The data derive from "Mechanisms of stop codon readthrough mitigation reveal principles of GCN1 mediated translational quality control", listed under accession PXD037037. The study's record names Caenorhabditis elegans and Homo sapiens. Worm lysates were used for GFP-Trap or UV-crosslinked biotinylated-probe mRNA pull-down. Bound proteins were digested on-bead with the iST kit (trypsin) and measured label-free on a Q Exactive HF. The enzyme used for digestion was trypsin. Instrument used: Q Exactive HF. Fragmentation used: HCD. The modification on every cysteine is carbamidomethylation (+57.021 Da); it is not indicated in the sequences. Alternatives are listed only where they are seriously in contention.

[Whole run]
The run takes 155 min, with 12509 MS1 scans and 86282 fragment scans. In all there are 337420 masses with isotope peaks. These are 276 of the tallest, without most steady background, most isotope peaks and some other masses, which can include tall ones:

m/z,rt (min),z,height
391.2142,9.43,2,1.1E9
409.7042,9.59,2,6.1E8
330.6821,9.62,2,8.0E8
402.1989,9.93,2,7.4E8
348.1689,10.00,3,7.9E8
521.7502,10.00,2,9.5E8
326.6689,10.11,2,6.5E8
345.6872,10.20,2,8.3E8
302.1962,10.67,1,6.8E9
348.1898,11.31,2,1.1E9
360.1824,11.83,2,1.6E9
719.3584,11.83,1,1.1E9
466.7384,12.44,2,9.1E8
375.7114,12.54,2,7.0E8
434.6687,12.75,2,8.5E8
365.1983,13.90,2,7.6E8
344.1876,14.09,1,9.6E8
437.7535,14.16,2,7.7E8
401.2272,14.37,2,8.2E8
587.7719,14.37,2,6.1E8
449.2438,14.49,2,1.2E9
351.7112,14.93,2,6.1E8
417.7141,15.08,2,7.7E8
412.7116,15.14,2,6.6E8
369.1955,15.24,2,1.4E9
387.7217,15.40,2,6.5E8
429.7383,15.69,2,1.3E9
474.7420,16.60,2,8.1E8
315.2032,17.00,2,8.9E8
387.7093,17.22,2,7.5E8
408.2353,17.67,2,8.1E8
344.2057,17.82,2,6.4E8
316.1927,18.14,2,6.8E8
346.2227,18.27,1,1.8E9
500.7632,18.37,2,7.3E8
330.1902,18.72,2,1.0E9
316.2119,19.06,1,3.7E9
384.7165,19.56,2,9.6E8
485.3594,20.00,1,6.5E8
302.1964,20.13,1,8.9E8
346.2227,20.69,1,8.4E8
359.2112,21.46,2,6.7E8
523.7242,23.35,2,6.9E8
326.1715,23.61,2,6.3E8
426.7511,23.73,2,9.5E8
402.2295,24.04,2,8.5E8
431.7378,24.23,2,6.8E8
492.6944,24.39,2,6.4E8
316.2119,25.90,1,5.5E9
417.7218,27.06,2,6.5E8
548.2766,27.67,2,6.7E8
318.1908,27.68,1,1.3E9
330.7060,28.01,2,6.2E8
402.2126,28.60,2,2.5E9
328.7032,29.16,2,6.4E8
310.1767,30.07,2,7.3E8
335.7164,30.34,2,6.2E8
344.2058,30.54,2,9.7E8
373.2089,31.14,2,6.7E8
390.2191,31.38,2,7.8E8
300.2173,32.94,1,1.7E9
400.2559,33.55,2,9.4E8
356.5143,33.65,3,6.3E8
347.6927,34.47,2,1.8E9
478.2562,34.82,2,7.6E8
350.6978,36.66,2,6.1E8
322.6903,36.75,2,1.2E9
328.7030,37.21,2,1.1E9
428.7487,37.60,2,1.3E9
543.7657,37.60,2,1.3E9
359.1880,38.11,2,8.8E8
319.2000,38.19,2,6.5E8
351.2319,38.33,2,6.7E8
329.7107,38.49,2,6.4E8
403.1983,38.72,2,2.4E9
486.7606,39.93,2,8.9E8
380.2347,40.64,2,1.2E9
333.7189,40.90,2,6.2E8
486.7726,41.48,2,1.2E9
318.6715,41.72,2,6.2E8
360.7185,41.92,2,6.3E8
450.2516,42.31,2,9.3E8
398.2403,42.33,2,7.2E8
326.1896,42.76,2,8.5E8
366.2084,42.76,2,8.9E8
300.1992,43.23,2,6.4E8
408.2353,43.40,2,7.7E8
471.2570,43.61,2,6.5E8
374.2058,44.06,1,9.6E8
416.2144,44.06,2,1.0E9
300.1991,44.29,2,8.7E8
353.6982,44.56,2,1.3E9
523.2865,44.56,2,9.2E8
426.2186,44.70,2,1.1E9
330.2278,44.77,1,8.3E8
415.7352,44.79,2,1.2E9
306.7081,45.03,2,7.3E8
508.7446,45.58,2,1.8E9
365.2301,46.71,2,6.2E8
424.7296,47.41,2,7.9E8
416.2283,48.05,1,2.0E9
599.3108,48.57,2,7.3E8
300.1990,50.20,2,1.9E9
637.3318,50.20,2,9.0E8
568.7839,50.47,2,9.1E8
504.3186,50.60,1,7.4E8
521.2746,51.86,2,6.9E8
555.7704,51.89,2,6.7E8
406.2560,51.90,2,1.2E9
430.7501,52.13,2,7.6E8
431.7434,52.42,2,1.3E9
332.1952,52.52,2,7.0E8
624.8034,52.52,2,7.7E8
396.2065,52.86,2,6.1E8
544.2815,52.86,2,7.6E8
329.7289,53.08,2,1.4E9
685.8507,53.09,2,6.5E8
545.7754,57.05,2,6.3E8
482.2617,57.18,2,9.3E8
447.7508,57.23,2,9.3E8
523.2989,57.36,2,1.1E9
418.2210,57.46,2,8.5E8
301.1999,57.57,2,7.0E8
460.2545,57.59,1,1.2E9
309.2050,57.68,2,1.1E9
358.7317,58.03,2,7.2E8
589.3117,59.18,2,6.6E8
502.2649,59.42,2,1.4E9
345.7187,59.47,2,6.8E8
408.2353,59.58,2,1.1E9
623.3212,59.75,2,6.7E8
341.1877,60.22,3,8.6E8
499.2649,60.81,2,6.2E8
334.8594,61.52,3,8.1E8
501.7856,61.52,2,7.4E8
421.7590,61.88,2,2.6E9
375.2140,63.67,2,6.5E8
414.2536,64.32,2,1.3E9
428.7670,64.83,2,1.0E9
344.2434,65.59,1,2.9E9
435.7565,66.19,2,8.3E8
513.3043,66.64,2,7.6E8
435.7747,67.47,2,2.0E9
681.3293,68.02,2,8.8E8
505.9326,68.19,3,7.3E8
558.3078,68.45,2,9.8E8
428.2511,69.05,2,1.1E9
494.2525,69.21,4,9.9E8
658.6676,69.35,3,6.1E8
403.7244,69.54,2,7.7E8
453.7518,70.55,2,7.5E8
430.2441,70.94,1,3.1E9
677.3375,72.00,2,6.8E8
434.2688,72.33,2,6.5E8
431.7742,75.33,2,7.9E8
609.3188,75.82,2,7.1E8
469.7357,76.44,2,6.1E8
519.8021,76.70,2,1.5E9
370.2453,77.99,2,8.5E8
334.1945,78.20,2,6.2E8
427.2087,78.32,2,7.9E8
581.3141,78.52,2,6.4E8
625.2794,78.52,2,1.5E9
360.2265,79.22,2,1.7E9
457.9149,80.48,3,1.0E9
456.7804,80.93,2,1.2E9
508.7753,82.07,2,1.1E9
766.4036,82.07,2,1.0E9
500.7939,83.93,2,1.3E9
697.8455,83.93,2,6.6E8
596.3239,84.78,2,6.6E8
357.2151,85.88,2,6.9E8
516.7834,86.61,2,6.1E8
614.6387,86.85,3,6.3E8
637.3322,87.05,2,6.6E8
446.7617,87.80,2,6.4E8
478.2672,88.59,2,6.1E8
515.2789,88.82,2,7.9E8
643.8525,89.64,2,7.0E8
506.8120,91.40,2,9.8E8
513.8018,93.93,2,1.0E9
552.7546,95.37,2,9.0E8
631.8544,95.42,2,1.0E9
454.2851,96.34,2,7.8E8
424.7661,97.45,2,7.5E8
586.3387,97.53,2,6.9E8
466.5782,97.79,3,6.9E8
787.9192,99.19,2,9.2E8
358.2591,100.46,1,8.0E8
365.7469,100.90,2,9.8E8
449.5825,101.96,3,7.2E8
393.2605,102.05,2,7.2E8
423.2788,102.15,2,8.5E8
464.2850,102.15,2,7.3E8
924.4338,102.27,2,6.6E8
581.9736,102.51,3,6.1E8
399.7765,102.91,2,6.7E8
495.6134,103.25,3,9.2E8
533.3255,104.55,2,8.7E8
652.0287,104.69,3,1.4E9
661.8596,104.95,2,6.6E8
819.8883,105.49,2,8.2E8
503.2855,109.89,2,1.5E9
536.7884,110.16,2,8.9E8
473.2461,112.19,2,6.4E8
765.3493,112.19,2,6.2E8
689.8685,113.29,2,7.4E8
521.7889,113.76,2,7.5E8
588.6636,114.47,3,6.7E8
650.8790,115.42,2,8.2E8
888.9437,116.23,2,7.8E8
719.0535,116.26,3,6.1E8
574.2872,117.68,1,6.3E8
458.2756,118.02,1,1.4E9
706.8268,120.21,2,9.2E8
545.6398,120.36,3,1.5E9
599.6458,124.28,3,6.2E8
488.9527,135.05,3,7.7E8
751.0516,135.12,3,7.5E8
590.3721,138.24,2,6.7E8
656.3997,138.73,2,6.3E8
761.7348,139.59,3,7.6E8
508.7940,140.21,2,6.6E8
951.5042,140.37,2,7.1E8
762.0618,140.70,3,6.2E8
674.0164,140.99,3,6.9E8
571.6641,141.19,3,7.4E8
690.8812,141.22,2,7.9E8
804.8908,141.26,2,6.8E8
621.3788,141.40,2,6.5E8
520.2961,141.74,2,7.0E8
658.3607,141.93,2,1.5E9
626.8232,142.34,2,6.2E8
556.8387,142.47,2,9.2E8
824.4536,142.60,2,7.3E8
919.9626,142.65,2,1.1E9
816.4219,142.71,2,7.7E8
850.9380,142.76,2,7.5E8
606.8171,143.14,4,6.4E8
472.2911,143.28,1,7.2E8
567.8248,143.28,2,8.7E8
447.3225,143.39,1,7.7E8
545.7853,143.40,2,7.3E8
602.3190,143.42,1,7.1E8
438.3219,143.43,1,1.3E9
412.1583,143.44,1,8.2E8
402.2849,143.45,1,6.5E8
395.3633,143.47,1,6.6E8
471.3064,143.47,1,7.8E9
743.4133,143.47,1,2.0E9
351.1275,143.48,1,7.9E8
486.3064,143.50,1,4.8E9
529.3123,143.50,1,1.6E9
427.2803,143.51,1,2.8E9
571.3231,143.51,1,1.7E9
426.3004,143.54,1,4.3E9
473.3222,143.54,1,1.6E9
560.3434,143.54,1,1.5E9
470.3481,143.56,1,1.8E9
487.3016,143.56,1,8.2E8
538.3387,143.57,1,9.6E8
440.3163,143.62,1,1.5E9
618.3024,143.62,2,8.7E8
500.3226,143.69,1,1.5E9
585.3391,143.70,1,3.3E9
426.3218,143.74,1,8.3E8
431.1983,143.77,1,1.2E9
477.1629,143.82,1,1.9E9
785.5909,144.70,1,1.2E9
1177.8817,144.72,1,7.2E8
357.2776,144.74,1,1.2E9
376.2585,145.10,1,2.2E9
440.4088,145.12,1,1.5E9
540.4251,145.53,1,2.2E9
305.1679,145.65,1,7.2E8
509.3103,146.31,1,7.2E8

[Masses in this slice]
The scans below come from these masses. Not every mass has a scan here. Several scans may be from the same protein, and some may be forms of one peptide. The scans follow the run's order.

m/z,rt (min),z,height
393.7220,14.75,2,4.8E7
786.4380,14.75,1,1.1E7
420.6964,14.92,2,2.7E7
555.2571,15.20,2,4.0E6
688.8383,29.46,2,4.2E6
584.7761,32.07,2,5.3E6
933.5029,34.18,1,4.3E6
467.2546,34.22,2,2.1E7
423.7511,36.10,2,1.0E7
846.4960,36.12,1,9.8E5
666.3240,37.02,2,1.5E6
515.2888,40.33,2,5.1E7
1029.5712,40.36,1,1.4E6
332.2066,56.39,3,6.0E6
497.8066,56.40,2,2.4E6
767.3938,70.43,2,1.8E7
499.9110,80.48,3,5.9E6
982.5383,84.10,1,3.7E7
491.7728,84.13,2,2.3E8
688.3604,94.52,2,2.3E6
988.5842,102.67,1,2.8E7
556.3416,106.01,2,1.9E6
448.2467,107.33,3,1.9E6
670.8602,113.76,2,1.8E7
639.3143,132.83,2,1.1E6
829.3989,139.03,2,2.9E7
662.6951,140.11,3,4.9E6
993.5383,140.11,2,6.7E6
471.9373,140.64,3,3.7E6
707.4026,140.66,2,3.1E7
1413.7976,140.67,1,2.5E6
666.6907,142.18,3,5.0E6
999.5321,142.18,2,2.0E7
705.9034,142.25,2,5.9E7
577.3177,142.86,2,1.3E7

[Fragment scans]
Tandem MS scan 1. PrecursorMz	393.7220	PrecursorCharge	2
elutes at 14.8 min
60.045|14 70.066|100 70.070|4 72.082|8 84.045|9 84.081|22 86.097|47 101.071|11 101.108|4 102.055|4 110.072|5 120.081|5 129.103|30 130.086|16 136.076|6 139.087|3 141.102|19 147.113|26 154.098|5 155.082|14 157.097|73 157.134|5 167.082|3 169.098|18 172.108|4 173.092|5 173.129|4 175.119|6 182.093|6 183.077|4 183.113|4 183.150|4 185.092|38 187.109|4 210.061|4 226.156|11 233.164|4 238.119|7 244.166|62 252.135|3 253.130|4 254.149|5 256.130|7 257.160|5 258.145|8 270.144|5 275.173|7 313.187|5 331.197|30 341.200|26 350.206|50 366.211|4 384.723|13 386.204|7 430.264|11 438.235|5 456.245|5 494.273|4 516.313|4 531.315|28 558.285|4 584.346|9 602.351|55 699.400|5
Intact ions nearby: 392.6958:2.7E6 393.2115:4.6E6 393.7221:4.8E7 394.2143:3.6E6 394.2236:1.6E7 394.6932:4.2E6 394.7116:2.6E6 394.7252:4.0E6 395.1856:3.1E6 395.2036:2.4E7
Fragment annotation: 147.11 (y(1)), 244.17 (y(2)), 331.20 (y(3)), 430.26 (y(4)), 531.32 (y(5)), 602.35 (y(6)), 699.40 (y(7)), 350.21 (y(7)++), 185.09 (b(2)), 256.13 (b(3)), 456.25 (b(5)), 129.10 (y(1)-H2O), 130.09 (y(1)-NH3), 226.16 (y(2)-H2O), 313.19 (y(3)-H2O), 584.35 (y(6)-H2O), 341.20 (y(7)-H2O++), 167.08 (b(2)-H2O), 238.12 (b(3)-H2O), 438.24 (b(5)-H2O), 60.05 (a(1)), 157.10 (a(2)), 141.10 (internal-PA-CO), 155.08 (internal-AT-H2O), 169.10 (internal-PA), 173.09 (internal-AT), 187.11 (internal-VS), 252.14 (internal-PAT-H2O), 270.14 (internal-PAT), 70.07 (imm(P)), 72.08 (imm(V)), 84.08 (imm(K-NH3)), 101.11 (imm(K))
Match: SPATVSPK (0.99)
Protein: Translocon-associated protein subunit alpha (trap-1, Q95XT5)

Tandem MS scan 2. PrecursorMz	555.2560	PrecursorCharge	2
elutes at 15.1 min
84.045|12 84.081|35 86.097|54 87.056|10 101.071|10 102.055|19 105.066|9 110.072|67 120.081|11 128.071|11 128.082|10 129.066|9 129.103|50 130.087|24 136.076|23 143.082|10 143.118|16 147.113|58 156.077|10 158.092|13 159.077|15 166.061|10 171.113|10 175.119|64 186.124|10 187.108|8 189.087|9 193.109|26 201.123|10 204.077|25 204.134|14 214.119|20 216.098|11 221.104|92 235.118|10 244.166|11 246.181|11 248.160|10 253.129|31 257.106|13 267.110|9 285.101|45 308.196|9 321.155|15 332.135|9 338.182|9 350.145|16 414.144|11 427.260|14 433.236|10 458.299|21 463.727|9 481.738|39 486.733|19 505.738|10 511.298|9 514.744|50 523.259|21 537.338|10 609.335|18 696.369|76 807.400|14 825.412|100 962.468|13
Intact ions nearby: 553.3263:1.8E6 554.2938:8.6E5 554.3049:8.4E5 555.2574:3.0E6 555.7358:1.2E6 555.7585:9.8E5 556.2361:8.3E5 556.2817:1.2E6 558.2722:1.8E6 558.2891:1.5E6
Fragment annotation: 175.12 (y(1)), 338.18 (y(2)), 609.34 (y(5)), 696.37 (y(6)), 825.41 (y(7)), 962.47 (y(8)), 481.74 (y(8)++), 285.10 (b(2)), 414.14 (b(3)), 158.09 (y(1)-NH3), 321.16 (y(2)-NH3), 807.40 (y(7)-H2O), 221.10 (b(2)-CH4SO), 350.15 (b(3)-CH4SO), 257.11 (a(2)), 523.26 (prec-CH4SO++), 159.08 (internal-GT), 267.11 (internal-HE), 84.05 (imm(E-H2O)), 86.10 (imm(L/I)), 102.06 (imm(E)), 110.07 (imm(H)), 136.08 (imm(Y))
Match: M[+15.9949]HESGTIYR (0.99)
Protein: Valine--tRNA ligase (glp-4, Q9U1Q4)

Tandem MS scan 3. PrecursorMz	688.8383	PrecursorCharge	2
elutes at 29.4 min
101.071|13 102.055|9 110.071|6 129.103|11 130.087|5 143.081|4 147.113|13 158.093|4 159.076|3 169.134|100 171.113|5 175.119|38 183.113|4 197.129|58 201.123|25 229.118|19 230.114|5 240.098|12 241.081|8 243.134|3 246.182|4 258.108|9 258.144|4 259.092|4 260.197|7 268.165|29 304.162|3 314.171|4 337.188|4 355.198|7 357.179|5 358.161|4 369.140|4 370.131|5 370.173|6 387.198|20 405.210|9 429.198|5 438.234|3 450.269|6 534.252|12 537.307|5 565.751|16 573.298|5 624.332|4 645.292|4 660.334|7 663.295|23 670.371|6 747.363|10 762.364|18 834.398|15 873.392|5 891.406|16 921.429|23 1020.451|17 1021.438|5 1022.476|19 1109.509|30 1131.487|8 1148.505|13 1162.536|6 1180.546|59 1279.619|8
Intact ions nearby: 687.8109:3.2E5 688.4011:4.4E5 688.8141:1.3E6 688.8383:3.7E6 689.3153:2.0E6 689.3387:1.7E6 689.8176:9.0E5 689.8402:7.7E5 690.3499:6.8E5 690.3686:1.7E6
Fragment annotation: 175.12 (y(1)), 387.20 (y(3)), 573.30 (y(5)), 660.33 (y(6)), 747.36 (y(7)), 834.40 (y(8)), 921.43 (y(9)), 1022.48 (y(10)), 1109.51 (y(11)), 1180.55 (y(12)), 1279.62 (y(13)), 197.13 (b(2)), 268.17 (b(3)), 355.20 (b(4)), 891.41 (b(10)), 158.09 (y(1)-NH3), 370.17 (y(3)-NH3), 1162.54 (y(12)-H2O), 337.19 (b(4)-H2O), 438.23 (b(5)-H2O), 873.39 (b(10)-H2O), 169.13 (a(2)), 159.08 (internal-AS), 171.11 (internal-VA), 258.14 (internal-VAS)
Match: PVASTSSSSSVPDR (0.99)
Protein: Small ribosomal subunit protein uS2m (mrps-2, O17004)

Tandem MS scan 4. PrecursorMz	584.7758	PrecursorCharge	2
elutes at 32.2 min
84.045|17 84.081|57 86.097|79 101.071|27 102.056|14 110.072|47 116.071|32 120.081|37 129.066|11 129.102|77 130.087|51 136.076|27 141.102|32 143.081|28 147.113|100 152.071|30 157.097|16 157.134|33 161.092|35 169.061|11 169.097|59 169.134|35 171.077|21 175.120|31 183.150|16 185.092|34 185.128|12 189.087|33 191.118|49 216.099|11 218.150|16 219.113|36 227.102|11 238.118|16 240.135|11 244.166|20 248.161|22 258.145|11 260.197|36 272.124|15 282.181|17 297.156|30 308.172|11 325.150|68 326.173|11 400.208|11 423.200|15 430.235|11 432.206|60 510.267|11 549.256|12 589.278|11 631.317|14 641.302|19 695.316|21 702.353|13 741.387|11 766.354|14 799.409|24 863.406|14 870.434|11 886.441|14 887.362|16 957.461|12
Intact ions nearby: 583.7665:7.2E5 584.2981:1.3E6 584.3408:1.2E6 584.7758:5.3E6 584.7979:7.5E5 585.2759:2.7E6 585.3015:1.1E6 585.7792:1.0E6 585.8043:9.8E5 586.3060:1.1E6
Fragment annotation: 175.12 (y(1)), 695.32 (y(6)), 766.35 (y(7)), 863.41 (y(8)), 432.21 (y(8)++), 549.26 (y(10)++), 219.11 (b(2)), 631.32 (y(6)-CH4SO), 702.35 (y(7)-CH4SO), 799.41 (y(8)-CH4SO), 400.21 (y(8)-CH4SO++), 423.20 (y(8)-H2O++), 886.44 (y(9)-CH4SO), 191.12 (a(2)), 120.08 (imm(F))
Match: AFSPATM[+15.9949]NTGR (0.99)
Protein: Translocon Sec61/SecY plug domain-containing protein (sec-61.a, O18239)

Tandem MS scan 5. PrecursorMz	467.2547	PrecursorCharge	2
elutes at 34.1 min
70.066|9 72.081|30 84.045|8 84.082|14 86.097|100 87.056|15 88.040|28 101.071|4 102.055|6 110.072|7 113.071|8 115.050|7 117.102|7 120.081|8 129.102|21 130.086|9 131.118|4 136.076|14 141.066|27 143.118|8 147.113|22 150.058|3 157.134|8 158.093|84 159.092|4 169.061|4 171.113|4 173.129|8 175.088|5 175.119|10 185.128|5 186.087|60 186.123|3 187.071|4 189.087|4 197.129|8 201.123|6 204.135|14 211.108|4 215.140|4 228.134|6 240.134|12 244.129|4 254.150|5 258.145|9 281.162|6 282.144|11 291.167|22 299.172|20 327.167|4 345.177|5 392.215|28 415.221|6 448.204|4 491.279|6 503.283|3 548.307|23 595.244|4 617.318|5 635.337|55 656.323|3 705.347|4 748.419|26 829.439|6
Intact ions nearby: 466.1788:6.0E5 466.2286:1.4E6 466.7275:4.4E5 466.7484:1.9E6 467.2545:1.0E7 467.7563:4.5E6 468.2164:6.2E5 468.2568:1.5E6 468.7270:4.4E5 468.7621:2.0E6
Fragment annotation: 147.11 (y(1)), 204.14 (y(2)), 291.17 (y(3)), 392.22 (y(4)), 491.28 (y(5)), 548.31 (y(6)), 635.34 (y(7)), 748.42 (y(8)), 186.09 (b(2)), 299.17 (b(3)), 129.10 (y(1)-H2O), 130.09 (y(1)-NH3), 186.12 (y(2)-H2O), 169.06 (b(2)-NH3), 281.16 (b(3)-H2O), 282.14 (b(3)-NH3), 87.06 (a(1)), 158.09 (a(2)), 157.13 (internal-AL-CO), 173.13 (internal-LS-CO), 185.13 (internal-AL), 189.09 (internal-TS), 201.12 (internal-LS), 240.13 (internal-LSG-H2O), 244.13 (internal-SGV), 258.15 (internal-LSG), 345.18 (internal-SGVT), 72.08 (imm(V)), 84.08 (imm(K-NH3)), 86.10 (imm(L/I))
Match: NALSGVTSGK (0.99)
Protein: Ribonuclease T2 protein rnst-2 (rnst-2, O61887)

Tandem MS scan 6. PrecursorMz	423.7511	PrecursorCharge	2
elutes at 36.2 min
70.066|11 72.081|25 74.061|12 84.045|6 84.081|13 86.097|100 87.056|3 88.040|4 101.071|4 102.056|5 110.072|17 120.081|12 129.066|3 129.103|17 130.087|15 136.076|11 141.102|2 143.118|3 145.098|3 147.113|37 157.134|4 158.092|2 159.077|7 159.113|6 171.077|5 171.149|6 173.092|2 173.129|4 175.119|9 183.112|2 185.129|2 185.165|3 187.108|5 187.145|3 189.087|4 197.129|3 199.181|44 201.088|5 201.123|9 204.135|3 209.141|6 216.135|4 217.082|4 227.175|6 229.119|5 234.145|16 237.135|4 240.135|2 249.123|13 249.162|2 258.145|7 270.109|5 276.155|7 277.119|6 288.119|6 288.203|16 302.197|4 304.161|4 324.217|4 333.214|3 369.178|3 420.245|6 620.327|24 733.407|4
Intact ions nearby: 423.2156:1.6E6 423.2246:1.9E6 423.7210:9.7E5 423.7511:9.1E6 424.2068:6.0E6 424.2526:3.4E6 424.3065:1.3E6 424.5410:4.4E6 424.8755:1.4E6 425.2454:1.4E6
Fragment annotation: 147.11 (y(1)), 234.15 (y(2)), 333.21 (y(3)), 420.25 (y(4)), 620.33 (y(6)), 733.41 (y(7)), 227.18 (b(2)), 129.10 (y(1)-H2O), 130.09 (y(1)-NH3), 216.14 (y(2)-H2O), 199.18 (a(2)), 157.13 (internal-IA-CO), 159.11 (internal-SV-CO), 173.09 (internal-AE-CO), 185.13 (internal-IA), 187.11 (internal-SV), 189.09 (internal-ES-CO), 201.09 (internal-AE), 217.08 (internal-ES), 270.11 (internal-AES-H2O), 288.12 (internal-AES), 72.08 (imm(V)), 84.05 (imm(E-H2O)), 84.08 (imm(K-NH3)), 86.10 (imm(L/I)), 102.06 (imm(E))
Match: LIAESVSK (0.98)
Protein: Dolichol-phosphate mannosyltransferase subunit 1 (dpm-1, Q9TYJ7)

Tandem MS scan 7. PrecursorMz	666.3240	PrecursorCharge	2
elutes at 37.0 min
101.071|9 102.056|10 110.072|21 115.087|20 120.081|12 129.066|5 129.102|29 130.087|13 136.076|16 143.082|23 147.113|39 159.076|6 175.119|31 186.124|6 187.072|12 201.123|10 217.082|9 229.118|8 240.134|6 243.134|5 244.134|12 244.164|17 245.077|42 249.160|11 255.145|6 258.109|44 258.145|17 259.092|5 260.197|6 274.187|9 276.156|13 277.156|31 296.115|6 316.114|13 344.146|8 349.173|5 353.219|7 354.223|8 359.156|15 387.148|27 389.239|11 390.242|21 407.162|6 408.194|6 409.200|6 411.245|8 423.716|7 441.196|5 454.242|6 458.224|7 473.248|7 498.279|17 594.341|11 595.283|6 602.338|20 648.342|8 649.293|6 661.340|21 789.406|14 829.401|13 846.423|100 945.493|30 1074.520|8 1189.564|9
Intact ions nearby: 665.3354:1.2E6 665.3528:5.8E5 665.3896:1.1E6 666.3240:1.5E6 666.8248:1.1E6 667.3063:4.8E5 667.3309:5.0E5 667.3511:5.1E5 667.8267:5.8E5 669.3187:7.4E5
Fragment annotation: 175.12 (y(1)), 274.19 (y(2)), 411.25 (y(3)), 498.28 (y(4)), 661.34 (y(5)), 789.41 (y(6)), 846.42 (y(7)), 423.72 (y(7)++), 945.49 (y(8)), 473.25 (y(8)++), 1074.52 (y(9)), 1189.56 (y(10)), 595.28 (y(10)++), 143.08 (b(2)), 258.11 (b(3)), 387.15 (b(4)), 829.40 (y(7)-NH3), 115.09 (a(2)), 359.16 (a(4)), 159.08 (internal-AD-CO), 187.07 (internal-AD), 201.12 (internal-EV-CO), 217.08 (internal-DE-CO), 229.12 (internal-EV), 245.08 (internal-DE), 316.11 (internal-ADE), 344.15 (internal-DEV), 101.07 (imm(Q)), 102.06 (imm(E)), 110.07 (imm(H)), 136.08 (imm(Y))
Match: AADEVGQYSHVR (0.99)
Protein: Small ribosomal subunit protein uS2m (mrps-2, O17004)

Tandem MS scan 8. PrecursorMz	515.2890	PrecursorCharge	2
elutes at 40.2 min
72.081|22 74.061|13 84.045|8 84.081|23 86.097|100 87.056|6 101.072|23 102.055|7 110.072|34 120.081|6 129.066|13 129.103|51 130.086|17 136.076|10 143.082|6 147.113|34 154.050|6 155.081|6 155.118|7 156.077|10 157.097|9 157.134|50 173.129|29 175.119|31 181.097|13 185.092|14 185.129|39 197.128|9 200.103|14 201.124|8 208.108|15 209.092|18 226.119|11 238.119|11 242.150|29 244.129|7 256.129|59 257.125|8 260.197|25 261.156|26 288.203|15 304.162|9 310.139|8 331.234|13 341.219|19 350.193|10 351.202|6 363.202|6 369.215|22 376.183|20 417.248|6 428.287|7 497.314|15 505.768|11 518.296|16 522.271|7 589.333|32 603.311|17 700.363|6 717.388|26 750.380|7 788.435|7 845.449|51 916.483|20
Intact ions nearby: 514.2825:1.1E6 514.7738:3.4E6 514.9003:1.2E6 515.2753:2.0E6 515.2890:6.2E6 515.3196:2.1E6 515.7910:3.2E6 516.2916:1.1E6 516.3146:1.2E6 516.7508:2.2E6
Fragment annotation: 175.12 (y(1)), 304.16 (y(2)), 417.25 (y(3)), 518.30 (y(4)), 589.33 (y(5)), 717.39 (y(6)), 788.44 (y(7)), 845.45 (y(8)), 916.48 (y(9)), 185.13 (b(2)), 242.15 (b(3)), 700.36 (y(6)-NH3), 350.19 (y(6)-H2O++), 157.13 (a(2)), 200.10 (internal-AGA), 257.13 (internal-GAQ), 74.06 (imm(T)), 84.05 (imm(E-H2O)), 86.10 (imm(L/I)), 101.07 (imm(Q)), 102.06 (imm(E))
Match: LAGAQATIER (0.99)
Protein: Mitochondrial import receptor subunit TOM40 homolog (tomm-40, Q18090)

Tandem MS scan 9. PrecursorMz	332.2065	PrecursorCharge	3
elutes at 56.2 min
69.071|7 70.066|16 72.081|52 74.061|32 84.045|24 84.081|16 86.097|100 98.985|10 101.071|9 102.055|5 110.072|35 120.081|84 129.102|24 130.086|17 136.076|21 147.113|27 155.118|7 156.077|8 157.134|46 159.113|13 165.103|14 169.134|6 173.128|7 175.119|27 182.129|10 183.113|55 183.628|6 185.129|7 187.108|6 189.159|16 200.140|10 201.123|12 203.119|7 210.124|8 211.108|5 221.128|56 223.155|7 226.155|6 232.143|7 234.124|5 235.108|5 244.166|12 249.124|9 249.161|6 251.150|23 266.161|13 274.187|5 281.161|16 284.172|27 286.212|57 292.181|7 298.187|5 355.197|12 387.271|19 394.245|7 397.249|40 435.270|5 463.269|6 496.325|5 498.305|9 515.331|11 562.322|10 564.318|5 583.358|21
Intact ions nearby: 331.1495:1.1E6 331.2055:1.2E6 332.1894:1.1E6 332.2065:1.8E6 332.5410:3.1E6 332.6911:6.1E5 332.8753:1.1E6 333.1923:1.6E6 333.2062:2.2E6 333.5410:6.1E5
Fragment annotation: 147.11 (y(1)), 74.06 (y(1)++), 284.17 (y(2)), 496.33 (y(4)), 583.36 (y(5)), 292.18 (y(5)++), 129.10 (y(1)-H2O), 130.09 (y(1)-NH3), 266.16 (y(2)-H2O), 210.12 (b(2)-H2O), 211.11 (b(2)-NH3), 281.16 (b(3)-H2O), 394.25 (b(4)-H2O), 101.07 (a(1)), 200.14 (a(2)), 72.08 (imm(V)), 84.05 (imm(Q-NH3)), 84.08 (imm(K-NH3)), 86.10 (imm(L/I)), 110.07 (imm(H))
Match: QVAISVLHK (0.99)
Protein: Valine--tRNA ligase (glp-4, Q9U1Q4)

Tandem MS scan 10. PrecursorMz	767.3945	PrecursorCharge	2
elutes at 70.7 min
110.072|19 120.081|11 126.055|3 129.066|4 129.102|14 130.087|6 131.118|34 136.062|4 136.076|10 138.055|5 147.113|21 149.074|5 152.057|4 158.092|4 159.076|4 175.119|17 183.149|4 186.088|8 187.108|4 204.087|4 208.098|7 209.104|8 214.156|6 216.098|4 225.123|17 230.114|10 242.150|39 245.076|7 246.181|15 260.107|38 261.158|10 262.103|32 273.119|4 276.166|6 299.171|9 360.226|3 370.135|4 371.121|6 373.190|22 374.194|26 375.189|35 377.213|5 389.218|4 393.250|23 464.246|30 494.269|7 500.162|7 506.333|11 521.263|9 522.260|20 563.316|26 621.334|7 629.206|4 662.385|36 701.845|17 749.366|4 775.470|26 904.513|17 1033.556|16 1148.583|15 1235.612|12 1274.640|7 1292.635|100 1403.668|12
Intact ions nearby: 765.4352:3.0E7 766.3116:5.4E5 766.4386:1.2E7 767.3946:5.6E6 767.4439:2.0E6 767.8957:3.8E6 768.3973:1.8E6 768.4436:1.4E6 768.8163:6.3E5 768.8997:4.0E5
Fragment annotation: 175.12 (y(1)), 276.17 (y(2)), 377.21 (y(3)), 464.25 (y(4)), 563.32 (y(5)), 662.39 (y(6)), 775.47 (y(7)), 904.51 (y(8)), 1033.56 (y(9)), 1148.58 (y(10)), 1235.61 (y(11)), 1292.64 (y(12)), 242.15 (b(2)), 299.17 (b(3)), 158.09 (y(1)-NH3), 1274.64 (y(12)-H2O), 1403.67 (y(13)-NH3), 701.85 (y(13)-H2O++), 225.12 (b(2)-NH3), 214.16 (a(2)), 186.09 (internal-QG), 187.11 (internal-VS), 245.08 (internal-DE), 273.12 (internal-QGS)
Match: IQGSDEEIVVSTTR (0.99)
Protein: Valine--tRNA ligase (glp-4, Q9U1Q4)

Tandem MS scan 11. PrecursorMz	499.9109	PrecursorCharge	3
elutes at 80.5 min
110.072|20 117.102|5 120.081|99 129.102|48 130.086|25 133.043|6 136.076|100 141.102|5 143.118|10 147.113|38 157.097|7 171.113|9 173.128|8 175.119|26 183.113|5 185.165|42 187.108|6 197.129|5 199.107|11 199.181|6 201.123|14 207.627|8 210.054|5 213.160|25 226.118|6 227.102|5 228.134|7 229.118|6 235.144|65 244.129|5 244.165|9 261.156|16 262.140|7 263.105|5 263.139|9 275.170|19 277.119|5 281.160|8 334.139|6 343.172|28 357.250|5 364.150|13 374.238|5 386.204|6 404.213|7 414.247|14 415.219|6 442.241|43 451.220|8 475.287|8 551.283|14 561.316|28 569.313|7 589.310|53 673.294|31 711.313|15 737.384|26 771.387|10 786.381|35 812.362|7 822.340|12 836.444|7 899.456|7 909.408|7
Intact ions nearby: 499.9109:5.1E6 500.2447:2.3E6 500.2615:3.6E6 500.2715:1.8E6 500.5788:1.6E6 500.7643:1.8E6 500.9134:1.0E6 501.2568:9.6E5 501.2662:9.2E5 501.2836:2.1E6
Fragment annotation: 147.11 (y(1)), 275.17 (y(3)), 404.21 (y(4)), 551.28 (y(5)), 711.31 (y(6)), 812.36 (y(7)), 909.41 (y(8)), 343.17 (b(3)), 442.24 (b(4)), 589.31 (b(5)), 129.10 (y(1)-H2O), 130.09 (y(1)-NH3), 201.12 (y(2)-NH3), 386.20 (y(4)-H2O), 414.25 (a(4)), 561.32 (a(5)), 334.14 (internal-FEG), 120.08 (imm(F)), 133.04 (imm(C(cam)))
Match: ARDVFPTCFEGAK (0.99)
Protein: Mitochondrial import receptor subunit TOM40 homolog (tomm-40, Q18090)

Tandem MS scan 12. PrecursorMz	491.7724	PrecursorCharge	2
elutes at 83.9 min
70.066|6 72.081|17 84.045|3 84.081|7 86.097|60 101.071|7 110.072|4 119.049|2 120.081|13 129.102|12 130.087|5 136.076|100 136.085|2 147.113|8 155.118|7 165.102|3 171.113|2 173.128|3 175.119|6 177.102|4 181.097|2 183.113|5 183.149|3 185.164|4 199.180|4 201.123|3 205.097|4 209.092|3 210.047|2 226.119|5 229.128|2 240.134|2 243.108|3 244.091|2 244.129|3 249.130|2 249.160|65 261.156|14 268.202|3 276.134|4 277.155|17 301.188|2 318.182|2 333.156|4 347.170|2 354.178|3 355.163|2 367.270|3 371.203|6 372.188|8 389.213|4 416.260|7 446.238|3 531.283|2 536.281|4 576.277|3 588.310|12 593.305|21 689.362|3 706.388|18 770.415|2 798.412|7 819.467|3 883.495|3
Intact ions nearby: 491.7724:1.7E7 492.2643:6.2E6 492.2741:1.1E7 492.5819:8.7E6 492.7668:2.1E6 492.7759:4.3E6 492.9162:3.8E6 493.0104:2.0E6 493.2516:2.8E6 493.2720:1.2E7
Fragment annotation: 147.11 (y(1)), 261.16 (y(2)), 389.21 (y(3)), 536.28 (y(4)), 593.31 (y(5)), 706.39 (y(6)), 819.47 (y(7)), 277.16 (b(2)), 129.10 (y(1)-H2O), 130.09 (y(1)-NH3), 244.13 (y(2)-NH3), 371.20 (y(3)-H2O), 372.19 (y(3)-NH3), 576.28 (y(5)-NH3), 689.36 (y(6)-NH3), 249.16 (a(2)), 171.11 (internal-IG), 177.10 (internal-GF-CO), 205.10 (internal-GF), 243.11 (internal-QN), 276.13 (internal-FQ), 318.18 (internal-IGF), 333.16 (internal-GFQ), 446.24 (internal-IGFQ), 84.05 (imm(Q-NH3)), 84.08 (imm(K-NH3)), 86.10 (imm(L/I)), 101.07 (imm(Q)), 120.08 (imm(F)), 136.08 (imm(Y))
Match: YLIGFQNK (0.99)
Protein: Translocon-associated protein subunit alpha (trap-1, Q95XT5)

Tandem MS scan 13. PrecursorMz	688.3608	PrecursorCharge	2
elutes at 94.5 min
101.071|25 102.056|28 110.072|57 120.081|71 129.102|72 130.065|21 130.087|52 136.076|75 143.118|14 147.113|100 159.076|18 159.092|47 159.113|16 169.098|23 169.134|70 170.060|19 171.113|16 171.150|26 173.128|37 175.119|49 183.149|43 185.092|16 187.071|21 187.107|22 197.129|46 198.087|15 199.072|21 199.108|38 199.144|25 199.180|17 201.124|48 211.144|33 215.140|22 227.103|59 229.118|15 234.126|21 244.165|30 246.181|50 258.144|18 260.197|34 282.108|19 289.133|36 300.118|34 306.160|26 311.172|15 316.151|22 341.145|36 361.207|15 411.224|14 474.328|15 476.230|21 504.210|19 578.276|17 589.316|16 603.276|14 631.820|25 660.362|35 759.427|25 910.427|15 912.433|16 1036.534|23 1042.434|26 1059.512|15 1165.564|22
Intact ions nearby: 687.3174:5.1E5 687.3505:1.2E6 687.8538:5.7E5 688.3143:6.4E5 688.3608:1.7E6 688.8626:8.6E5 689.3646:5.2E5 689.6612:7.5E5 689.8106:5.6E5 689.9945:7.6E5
Fragment annotation: 147.11 (y(1)), 246.18 (y(2)), 361.21 (y(3)), 476.23 (y(4)), 589.32 (y(5)), 660.36 (y(6)), 759.43 (y(7)), 1036.53 (y(9)), 1165.56 (y(10)), 631.82 (y(11)++), 211.14 (b(2)), 129.10 (y(1)-H2O), 130.09 (y(1)-NH3), 183.15 (a(2)), 341.15 (internal-PEN), 504.21 (internal-PENY), 603.28 (internal-PENYV), 102.06 (imm(E)), 136.08 (imm(Y))
Match: IPENYVAIDDVK (0.99)
Protein: Transcription initiation factor TFIID subunit 4 (taf-4, O61707)

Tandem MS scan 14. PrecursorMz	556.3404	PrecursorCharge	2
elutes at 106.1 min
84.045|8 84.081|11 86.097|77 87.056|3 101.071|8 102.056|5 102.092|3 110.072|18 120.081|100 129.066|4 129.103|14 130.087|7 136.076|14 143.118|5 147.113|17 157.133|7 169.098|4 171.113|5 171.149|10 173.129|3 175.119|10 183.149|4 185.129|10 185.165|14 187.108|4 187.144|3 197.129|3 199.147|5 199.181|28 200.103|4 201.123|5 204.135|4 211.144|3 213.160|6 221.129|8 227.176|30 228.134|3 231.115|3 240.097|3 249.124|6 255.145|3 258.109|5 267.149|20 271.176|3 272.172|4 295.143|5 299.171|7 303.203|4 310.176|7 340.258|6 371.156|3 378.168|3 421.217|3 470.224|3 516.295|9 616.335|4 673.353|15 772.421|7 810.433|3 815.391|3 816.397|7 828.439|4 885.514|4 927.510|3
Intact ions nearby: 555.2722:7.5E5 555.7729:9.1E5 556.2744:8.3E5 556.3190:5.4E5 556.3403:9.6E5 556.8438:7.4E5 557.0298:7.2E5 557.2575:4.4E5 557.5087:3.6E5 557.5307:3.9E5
Fragment annotation: 147.11 (y(1)), 204.14 (y(2)), 303.20 (y(3)), 616.34 (y(6)), 673.35 (y(7)), 772.42 (y(8)), 227.18 (b(2)), 340.26 (b(3)), 129.10 (y(1)-H2O), 130.09 (y(1)-NH3), 187.11 (y(2)-NH3), 199.18 (a(2)), 371.16 (internal-GPTD), 470.22 (internal-PTDVG), 84.08 (imm(K-NH3)), 86.10 (imm(L/I))
Match: LLLVGPTDVGK (0.99)
Protein: Protein clpf-1 (clpf-1, P52874)

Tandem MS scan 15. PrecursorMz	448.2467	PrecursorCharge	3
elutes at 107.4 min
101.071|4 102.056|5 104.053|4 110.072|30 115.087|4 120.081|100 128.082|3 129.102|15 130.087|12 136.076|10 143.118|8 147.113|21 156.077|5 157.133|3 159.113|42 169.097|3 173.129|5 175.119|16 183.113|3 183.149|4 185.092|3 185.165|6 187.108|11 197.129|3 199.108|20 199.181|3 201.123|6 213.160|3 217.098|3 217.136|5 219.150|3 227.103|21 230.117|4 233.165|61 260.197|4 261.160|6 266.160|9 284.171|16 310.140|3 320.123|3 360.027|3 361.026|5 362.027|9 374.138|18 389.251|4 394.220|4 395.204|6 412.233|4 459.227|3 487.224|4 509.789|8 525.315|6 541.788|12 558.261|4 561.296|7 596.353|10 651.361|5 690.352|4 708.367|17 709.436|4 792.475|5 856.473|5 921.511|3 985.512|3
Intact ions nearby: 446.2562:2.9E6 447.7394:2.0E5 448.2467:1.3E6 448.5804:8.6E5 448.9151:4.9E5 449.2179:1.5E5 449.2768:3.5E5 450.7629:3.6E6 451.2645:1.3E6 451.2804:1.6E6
Fragment annotation: 147.11 (y(1)), 284.17 (y(2)), 412.23 (y(3)), 525.32 (y(4)), 596.35 (y(5)), 709.44 (y(6)), 856.47 (y(7)), 985.51 (y(8)), 541.79 (y(9)++), 261.16 (b(2)), 129.10 (y(1)-H2O), 130.09 (y(1)-NH3), 266.16 (y(2)-H2O), 394.22 (y(3)-H2O), 395.20 (y(3)-NH3), 792.48 (y(7)-CH4SO), 921.51 (y(8)-CH4SO), 509.79 (y(9)-CH4SO++), 233.17 (a(2)), 199.11 (internal-PE-CO), 227.10 (internal-PE), 374.14 (internal-PEM[+15.9949]), 487.22 (internal-IPEM[+15.9949]), 558.26 (internal-PEM[+15.9949]IA), 101.07 (imm(Q)), 102.06 (imm(E)), 104.05 (imm(M)), 110.07 (imm(H)), 120.08 (imm(F))
Match: FIPEM[+15.9949]IALQHK (0.99)
Protein: Dolichol-phosphate mannosyltransferase subunit 1 (dpm-1, Q9TYJ7)

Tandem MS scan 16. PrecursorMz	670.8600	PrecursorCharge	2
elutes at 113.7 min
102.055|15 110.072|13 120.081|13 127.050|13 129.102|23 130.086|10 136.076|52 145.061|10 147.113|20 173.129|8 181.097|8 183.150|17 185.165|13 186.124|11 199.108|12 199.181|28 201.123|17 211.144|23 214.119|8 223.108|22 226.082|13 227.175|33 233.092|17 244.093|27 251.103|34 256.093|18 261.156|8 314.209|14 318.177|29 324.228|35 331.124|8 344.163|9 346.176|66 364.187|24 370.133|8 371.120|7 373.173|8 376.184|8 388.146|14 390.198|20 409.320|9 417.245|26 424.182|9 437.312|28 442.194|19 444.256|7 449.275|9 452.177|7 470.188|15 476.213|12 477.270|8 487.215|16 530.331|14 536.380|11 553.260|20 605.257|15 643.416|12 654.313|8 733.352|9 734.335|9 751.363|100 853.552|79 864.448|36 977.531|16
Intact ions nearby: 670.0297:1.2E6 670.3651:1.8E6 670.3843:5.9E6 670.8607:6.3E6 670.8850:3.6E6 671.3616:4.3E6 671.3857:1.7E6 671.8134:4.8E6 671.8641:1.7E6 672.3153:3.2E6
Fragment annotation: 147.11 (y(1)), 390.20 (y(3)), 553.26 (y(4)), 654.31 (y(5)), 751.36 (y(6)), 376.18 (y(6)++), 864.45 (y(7)), 977.53 (y(8)), 251.10 (b(2)), 364.19 (b(3)), 477.27 (b(4)), 129.10 (y(1)-H2O), 130.09 (y(1)-NH3), 373.17 (y(3)-NH3), 733.35 (y(6)-H2O), 734.34 (y(6)-NH3), 233.09 (b(2)-H2O), 346.18 (b(3)-H2O), 223.11 (a(2)), 449.28 (a(4)), 314.21 (internal-SII), 324.23 (internal-ILP), 437.31 (internal-IILP), 476.21 (internal-PTYN), 605.26 (internal-PTYNE), 102.06 (imm(E)), 136.08 (imm(Y))
Match: YSIILPTYNEK (0.99)
Protein: Dolichol-phosphate mannosyltransferase subunit 1 (dpm-1, Q9TYJ7)

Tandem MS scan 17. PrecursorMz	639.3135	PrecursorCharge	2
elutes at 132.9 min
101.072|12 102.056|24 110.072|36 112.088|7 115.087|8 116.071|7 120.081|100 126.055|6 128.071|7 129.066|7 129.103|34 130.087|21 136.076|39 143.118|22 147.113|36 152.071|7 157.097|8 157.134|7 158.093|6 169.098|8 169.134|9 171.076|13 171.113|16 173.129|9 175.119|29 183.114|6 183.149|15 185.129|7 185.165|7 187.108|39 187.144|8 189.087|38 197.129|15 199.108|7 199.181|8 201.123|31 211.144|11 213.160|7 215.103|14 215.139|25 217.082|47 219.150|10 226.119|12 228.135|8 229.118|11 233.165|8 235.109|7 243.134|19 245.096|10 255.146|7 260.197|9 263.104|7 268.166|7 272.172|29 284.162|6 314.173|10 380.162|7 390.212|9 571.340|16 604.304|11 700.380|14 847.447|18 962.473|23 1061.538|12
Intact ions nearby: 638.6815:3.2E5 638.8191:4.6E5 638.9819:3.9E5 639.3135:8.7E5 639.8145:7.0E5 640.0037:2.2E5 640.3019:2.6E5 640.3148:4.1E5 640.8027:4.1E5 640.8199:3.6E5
Fragment annotation: 175.12 (y(1)), 272.17 (y(2)), 571.34 (y(4)), 700.38 (y(5)), 847.45 (y(6)), 962.47 (y(7)), 1061.54 (y(8)), 217.08 (b(2)), 158.09 (y(1)-NH3), 255.15 (y(2)-NH3), 189.09 (a(2)), 102.06 (imm(E)), 112.09 (imm(R-NH3)), 120.08 (imm(F))
Match: SEVDFEWIPR (0.99)
Protein: Translocon-associated protein subunit alpha (trap-1, Q95XT5)

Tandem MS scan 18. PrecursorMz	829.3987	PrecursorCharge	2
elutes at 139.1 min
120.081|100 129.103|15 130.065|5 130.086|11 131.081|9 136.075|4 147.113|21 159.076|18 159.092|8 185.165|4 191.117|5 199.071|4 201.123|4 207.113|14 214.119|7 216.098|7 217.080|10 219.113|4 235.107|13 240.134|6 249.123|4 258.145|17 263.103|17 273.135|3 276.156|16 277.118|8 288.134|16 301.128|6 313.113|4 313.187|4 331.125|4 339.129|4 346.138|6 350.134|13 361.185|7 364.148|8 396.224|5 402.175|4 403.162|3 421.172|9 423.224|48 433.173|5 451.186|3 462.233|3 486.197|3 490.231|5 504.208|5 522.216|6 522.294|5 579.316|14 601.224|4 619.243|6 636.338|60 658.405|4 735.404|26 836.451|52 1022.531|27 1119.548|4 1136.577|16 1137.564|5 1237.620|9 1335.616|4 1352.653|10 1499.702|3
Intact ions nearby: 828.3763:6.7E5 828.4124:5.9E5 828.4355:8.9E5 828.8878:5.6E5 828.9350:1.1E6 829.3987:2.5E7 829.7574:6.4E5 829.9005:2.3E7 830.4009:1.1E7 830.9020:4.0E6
Fragment annotation: 147.11 (y(1)), 276.16 (y(2)), 423.22 (y(3)), 522.29 (y(4)), 579.32 (y(5)), 636.34 (y(6)), 735.40 (y(7)), 836.45 (y(8)), 1022.53 (y(9)), 1136.58 (y(10)), 1237.62 (y(11)), 1352.65 (y(12)), 1499.70 (y(13)), 159.08 (b(2)), 421.17 (b(4)), 522.22 (b(5)), 129.10 (y(1)-H2O), 130.09 (y(1)-NH3), 258.15 (y(2)-H2O), 1119.55 (y(10)-NH3), 1335.62 (y(12)-NH3), 288.13 (b(3)-H2O), 403.16 (b(4)-H2O), 504.21 (b(5)-H2O), 619.24 (b(6)-NH3), 131.08 (a(2)), 199.07 (internal-DT-H2O), 201.12 (internal-TV), 207.11 (internal-SF-CO), 214.12 (internal-VGG), 216.10 (internal-TN), 217.08 (internal-DT), 235.11 (internal-SF), 249.12 (internal-FE-CO), 263.10 (internal-FD), 273.14 (internal-NW-CO), 277.12 (internal-FE), 301.13 (internal-NW), 313.11 (internal-DTN-H2O), 313.19 (internal-VGGV), 331.13 (internal-DTN), 346.14 (internal-FDT-H2O), 350.13 (internal-SFD), 361.19 (internal-GGVF), 364.15 (internal-FDT), 402.18 (internal-TNW), 120.08 (imm(F)), 159.09 (imm(W))
Match: ASFDTNWTVGGVFEK (0.99)
Protein: Mitochondrial import receptor subunit TOM40 homolog (tomm-40, Q18090)

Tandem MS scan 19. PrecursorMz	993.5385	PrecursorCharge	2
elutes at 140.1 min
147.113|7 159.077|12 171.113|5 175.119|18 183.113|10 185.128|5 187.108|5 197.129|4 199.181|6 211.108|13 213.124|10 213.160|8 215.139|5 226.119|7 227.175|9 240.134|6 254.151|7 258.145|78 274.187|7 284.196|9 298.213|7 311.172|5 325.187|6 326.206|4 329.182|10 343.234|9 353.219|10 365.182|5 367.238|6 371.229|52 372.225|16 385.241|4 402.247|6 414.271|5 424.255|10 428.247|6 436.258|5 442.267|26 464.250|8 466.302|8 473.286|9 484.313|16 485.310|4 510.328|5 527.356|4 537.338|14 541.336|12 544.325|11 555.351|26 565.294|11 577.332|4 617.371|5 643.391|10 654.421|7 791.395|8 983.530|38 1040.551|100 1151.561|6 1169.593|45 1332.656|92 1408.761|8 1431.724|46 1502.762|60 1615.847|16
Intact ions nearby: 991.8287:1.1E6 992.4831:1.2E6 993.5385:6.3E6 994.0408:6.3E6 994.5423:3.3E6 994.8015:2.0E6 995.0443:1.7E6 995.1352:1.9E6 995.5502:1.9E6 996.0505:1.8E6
Fragment annotation: 175.12 (y(1)), 274.19 (y(2)), 402.25 (y(3)), 473.29 (y(4)), 544.33 (y(5)), 643.39 (y(6)), 983.53 (y(9)), 1040.55 (y(10)), 1169.59 (y(11)), 1332.66 (y(12)), 1431.72 (y(13)), 1502.76 (y(14)), 1615.85 (y(15)), 159.08 (b(2)), 258.15 (b(3)), 371.23 (b(4)), 484.31 (b(5)), 555.35 (b(6)), 654.42 (b(7)), 240.13 (b(3)-H2O), 353.22 (b(4)-H2O), 466.30 (b(5)-H2O), 537.34 (b(6)-H2O), 343.23 (a(4)), 527.36 (a(6)), 171.11 (internal-AV), 185.13 (internal-IA), 199.18 (internal-LI-CO), 213.16 (internal-VL), 227.18 (internal-LI), 284.20 (internal-AVL), 298.21 (internal-LIA)
Match: SAVLIAVYEGPNEVAAQVR (0.99)
Protein: Profilin-1 (pfn-1, Q9XW16)

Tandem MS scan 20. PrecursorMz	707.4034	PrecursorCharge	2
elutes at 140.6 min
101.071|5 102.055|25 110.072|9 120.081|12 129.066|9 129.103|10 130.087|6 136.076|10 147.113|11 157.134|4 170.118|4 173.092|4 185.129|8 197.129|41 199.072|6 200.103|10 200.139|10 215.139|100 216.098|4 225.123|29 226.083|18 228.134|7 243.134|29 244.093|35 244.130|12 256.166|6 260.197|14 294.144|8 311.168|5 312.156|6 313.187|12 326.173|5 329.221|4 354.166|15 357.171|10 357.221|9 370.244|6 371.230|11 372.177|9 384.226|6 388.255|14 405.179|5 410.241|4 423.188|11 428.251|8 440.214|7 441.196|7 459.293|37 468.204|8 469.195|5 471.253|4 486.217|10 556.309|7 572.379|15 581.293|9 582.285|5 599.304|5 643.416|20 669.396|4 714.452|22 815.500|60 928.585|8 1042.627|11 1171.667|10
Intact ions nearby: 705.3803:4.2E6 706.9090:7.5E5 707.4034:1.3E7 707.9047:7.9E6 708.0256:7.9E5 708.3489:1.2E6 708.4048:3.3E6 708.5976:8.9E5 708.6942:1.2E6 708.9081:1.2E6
Fragment annotation: 147.11 (y(1)), 260.20 (y(2)), 388.26 (y(3)), 459.29 (y(4)), 572.38 (y(5)), 643.42 (y(6)), 714.45 (y(7)), 815.50 (y(8)), 928.59 (y(9)), 1042.63 (y(10)), 1171.67 (y(11)), 243.13 (b(2)), 372.18 (b(3)), 486.22 (b(4)), 599.30 (b(5)), 129.10 (y(1)-H2O), 130.09 (y(1)-NH3), 370.24 (y(3)-H2O), 371.23 (y(3)-NH3), 225.12 (b(2)-H2O), 354.17 (b(3)-H2O), 469.20 (b(4)-NH3), 581.29 (b(5)-H2O), 102.06 (a(1)), 215.14 (a(2)), 157.13 (internal-AI-CO), 173.09 (internal-TA), 185.13 (internal-AI), 200.10 (internal-AQ), 200.14 (internal-NI-CO), 216.10 (internal-EN-CO), 226.08 (internal-EN-H2O), 228.13 (internal-NI), 244.09 (internal-EN), 244.13 (internal-TAA), 256.17 (internal-AAI), 313.19 (internal-IAQ), 384.23 (internal-AIAQ), 101.07 (imm(Q))
Match: EIENITAAIAQLK (0.99)
Protein: Valine--tRNA ligase (glp-4, Q9U1Q4)

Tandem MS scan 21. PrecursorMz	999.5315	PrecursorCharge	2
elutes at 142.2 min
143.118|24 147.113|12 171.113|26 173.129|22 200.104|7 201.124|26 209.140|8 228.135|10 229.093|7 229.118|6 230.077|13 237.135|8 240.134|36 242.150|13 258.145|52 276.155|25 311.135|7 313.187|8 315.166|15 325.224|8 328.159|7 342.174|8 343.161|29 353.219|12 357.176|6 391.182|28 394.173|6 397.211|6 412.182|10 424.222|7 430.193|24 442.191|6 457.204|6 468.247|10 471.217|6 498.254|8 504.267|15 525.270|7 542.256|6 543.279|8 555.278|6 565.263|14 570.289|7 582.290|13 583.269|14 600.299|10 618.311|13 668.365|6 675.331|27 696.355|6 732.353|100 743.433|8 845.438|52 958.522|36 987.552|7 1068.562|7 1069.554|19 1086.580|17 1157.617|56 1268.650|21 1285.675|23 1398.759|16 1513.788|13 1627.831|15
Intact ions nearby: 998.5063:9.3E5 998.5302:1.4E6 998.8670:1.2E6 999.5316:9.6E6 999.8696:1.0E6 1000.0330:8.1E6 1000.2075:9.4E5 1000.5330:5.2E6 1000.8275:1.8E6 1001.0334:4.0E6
Fragment annotation: 147.11 (y(1)), 276.16 (y(2)), 391.18 (y(3)), 504.27 (y(4)), 618.31 (y(5)), 675.33 (y(6)), 732.35 (y(7)), 845.44 (y(8)), 958.52 (y(9)), 1086.58 (y(10)), 1157.62 (y(11)), 1285.68 (y(12)), 1398.76 (y(13)), 1513.79 (y(14)), 1627.83 (y(15)), 171.11 (b(2)), 258.15 (b(3)), 600.30 (b(6)), 1068.56 (y(10)-H2O), 1069.55 (y(10)-NH3), 1268.65 (y(12)-NH3), 240.13 (b(3)-H2O), 353.22 (b(4)-H2O), 468.25 (b(5)-NH3), 582.29 (b(6)-H2O), 583.27 (b(6)-NH3), 696.36 (b(7)-NH3), 143.12 (a(2)), 173.13 (internal-IS-CO), 200.10 (internal-QA), 201.12 (internal-IS), 228.14 (internal-LN), 229.09 (internal-GGN), 229.12 (internal-DL), 230.08 (internal-ND), 242.15 (internal-LQ), 313.19 (internal-LQA), 315.17 (internal-SLN), 328.16 (internal-QAQ), 343.16 (internal-LND), 357.18 (internal-DLQ), 430.19 (internal-SLND), 471.22 (internal-NDLQ)
Match: GISLNDLQAQLLGGNLDEK (0.99)
Protein: Valine--tRNA ligase (glp-4, Q9U1Q4)

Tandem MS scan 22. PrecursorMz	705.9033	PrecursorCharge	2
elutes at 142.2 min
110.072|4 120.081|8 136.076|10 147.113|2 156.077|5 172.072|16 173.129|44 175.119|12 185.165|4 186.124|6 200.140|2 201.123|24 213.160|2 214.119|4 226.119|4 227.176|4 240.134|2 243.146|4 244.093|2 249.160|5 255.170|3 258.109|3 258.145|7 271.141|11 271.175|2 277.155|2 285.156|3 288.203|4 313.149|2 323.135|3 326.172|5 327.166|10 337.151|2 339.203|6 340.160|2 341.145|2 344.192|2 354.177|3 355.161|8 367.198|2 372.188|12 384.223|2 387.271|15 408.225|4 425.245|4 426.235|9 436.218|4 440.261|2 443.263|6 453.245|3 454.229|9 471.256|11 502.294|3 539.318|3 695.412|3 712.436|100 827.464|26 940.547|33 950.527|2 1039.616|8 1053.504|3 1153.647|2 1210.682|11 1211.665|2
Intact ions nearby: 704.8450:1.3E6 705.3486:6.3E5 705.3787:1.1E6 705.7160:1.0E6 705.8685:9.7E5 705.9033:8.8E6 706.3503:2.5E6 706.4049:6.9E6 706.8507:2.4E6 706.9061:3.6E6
Fragment annotation: 175.12 (y(1)), 288.20 (y(2)), 387.27 (y(3)), 502.29 (y(4)), 712.44 (y(6)), 827.46 (y(7)), 940.55 (y(8)), 1039.62 (y(9)), 1153.65 (y(10)), 1210.68 (y(11)), 201.12 (b(2)), 258.15 (b(3)), 372.19 (b(4)), 471.26 (b(5)), 271.18 (y(2)-NH3), 695.41 (y(6)-NH3), 240.13 (b(3)-H2O), 354.18 (b(4)-H2O), 355.16 (b(4)-NH3), 453.25 (b(5)-H2O), 454.23 (b(5)-NH3), 173.13 (a(2)), 344.19 (a(4)), 443.26 (a(5)), 172.07 (internal-GN), 185.17 (internal-VI-CO), 186.12 (internal-NV-CO), 213.16 (internal-VI), 214.12 (internal-NV), 271.14 (internal-GNV), 285.16 (internal-LGN), 326.17 (internal-IDP), 384.22 (internal-LGNV)
Match: SLGNVIDPLDVIR (0.99)
Protein: Valine--tRNA ligase (glp-4, Q9U1Q4)

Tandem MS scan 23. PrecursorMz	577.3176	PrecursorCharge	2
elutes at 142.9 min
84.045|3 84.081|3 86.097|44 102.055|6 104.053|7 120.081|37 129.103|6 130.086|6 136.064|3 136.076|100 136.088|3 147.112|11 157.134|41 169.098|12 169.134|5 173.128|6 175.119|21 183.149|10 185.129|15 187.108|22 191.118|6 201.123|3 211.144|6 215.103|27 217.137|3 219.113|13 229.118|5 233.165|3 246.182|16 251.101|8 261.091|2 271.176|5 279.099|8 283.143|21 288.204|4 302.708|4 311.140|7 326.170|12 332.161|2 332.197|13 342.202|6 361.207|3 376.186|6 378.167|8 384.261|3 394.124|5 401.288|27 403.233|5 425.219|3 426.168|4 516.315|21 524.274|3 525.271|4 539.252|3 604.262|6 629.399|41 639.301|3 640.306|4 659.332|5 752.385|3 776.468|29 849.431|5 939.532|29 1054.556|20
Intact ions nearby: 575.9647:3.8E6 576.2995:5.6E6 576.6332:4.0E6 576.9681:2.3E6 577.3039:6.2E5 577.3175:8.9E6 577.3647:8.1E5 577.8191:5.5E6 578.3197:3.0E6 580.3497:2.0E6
Fragment annotation: 175.12 (y(1)), 288.20 (y(2)), 401.29 (y(3)), 516.32 (y(4)), 629.40 (y(5)), 776.47 (y(6)), 939.53 (y(7)), 1054.56 (y(8)), 215.10 (b(2)), 378.17 (b(3)), 271.18 (y(2)-NH3), 384.26 (y(3)-NH3), 187.11 (a(2)), 201.12 (internal-LD-CO), 229.12 (internal-LD), 251.10 (internal-DY-CO), 279.10 (internal-DY), 283.14 (internal-YF-CO), 311.14 (internal-YF), 342.20 (internal-LDL), 376.19 (internal-FLD), 426.17 (internal-DYF), 539.25 (internal-DYFL), 86.10 (imm(L/I)), 120.08 (imm(F)), 136.08 (imm(Y))
Match: VDYFLDLLR (0.99)
Protein: beta-N-acetylhexosaminidase (hex-2, G5EFL1)
Likely also present: AIFALMETPLDYDVK [z=3] - 147.11 (y(1)), 185.13 (b(2)), 246.18 (y(2)), 332.20 (b(3)), 361.21 (y(3)), 403.23 (b(4)), 524.27 (y(4)), 639.30 (y(5)), 752.39 (y(6))

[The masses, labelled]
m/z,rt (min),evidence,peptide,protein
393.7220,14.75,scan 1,SPATVSPK,trap-1
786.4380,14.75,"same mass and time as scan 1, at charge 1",SPATVSPK,trap-1
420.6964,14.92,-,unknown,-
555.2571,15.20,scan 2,M[+15.9949]HESGTIYR,glp-4
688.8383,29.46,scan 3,PVASTSSSSSVPDR,mrps-2
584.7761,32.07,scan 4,AFSPATM[+15.9949]NTGR,sec-61.a
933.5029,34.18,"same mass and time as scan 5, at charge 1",NALSGVTSGK,rnst-2
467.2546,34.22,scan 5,NALSGVTSGK,rnst-2
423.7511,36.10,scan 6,LIAESVSK,dpm-1
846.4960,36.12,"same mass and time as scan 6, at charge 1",LIAESVSK,dpm-1
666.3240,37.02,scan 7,AADEVGQYSHVR,mrps-2
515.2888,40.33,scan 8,LAGAQATIER,tomm-40
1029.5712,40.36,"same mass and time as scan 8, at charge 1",LAGAQATIER,tomm-40
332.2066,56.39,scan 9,QVAISVLHK,glp-4
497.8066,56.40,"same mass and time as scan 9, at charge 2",QVAISVLHK,glp-4
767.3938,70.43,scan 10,IQGSDEEIVVSTTR,glp-4
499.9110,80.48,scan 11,ARDVFPTCFEGAK,tomm-40
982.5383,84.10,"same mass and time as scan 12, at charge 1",YLIGFQNK,trap-1
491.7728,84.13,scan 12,YLIGFQNK,trap-1
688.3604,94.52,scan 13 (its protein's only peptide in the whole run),IPENYVAIDDVK,taf-4 (rests on one peptide)
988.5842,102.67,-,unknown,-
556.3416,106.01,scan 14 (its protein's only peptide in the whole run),LLLVGPTDVGK,clpf-1 (rests on one peptide)
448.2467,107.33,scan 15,FIPEM[+15.9949]IALQHK,dpm-1
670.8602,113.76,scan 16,YSIILPTYNEK,dpm-1
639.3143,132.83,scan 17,SEVDFEWIPR,trap-1
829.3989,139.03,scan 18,ASFDTNWTVGGVFEK,tomm-40
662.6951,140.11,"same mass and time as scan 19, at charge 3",SAVLIAVYEGPNEVAAQVR,pfn-1
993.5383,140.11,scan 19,SAVLIAVYEGPNEVAAQVR,pfn-1
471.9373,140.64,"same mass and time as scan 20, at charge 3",EIENITAAIAQLK,glp-4
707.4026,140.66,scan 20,EIENITAAIAQLK,glp-4
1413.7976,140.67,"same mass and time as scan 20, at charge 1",EIENITAAIAQLK,glp-4
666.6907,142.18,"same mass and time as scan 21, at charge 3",GISLNDLQAQLLGGNLDEK,glp-4
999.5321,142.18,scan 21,GISLNDLQAQLLGGNLDEK,glp-4
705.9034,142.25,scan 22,SLGNVIDPLDVIR,glp-4
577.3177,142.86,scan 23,VDYFLDLLR,hex-2

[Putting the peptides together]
- Scans 1, 12 and 17: 3 peptides of Translocon-associated protein subunit alpha (trap-1, Q95XT5). These scans cover residues 75-82, 222-231 and 241-248 of its 257 residues.
- Scans 2, 9, 10, 20, 21 and 22: 6 peptides of Valine--tRNA ligase (glp-4, Q9U1Q4). These scans cover residues 245-253, 305-318, 646-677, 824-832 and 1035-1047 of its 1050 residues.
- Scans 3 and 7: 2 peptides of Small ribosomal subunit protein uS2m (mrps-2, O17004). These scans cover residues 26-39 and 151-162 of its 264 residues.
- Scans 6, 15 and 16: 3 peptides of Dolichol-phosphate mannosyltransferase subunit 1 (dpm-1, Q9TYJ7). These scans cover residues 7-17, 105-115 and 176-183 of its 239 residues.
- Scans 8, 11 and 18: 3 peptides of Mitochondrial import receptor subunit TOM40 homolog (tomm-40, Q18090). These scans cover residues 28-40, 121-130 and 255-269 of its 301 residues.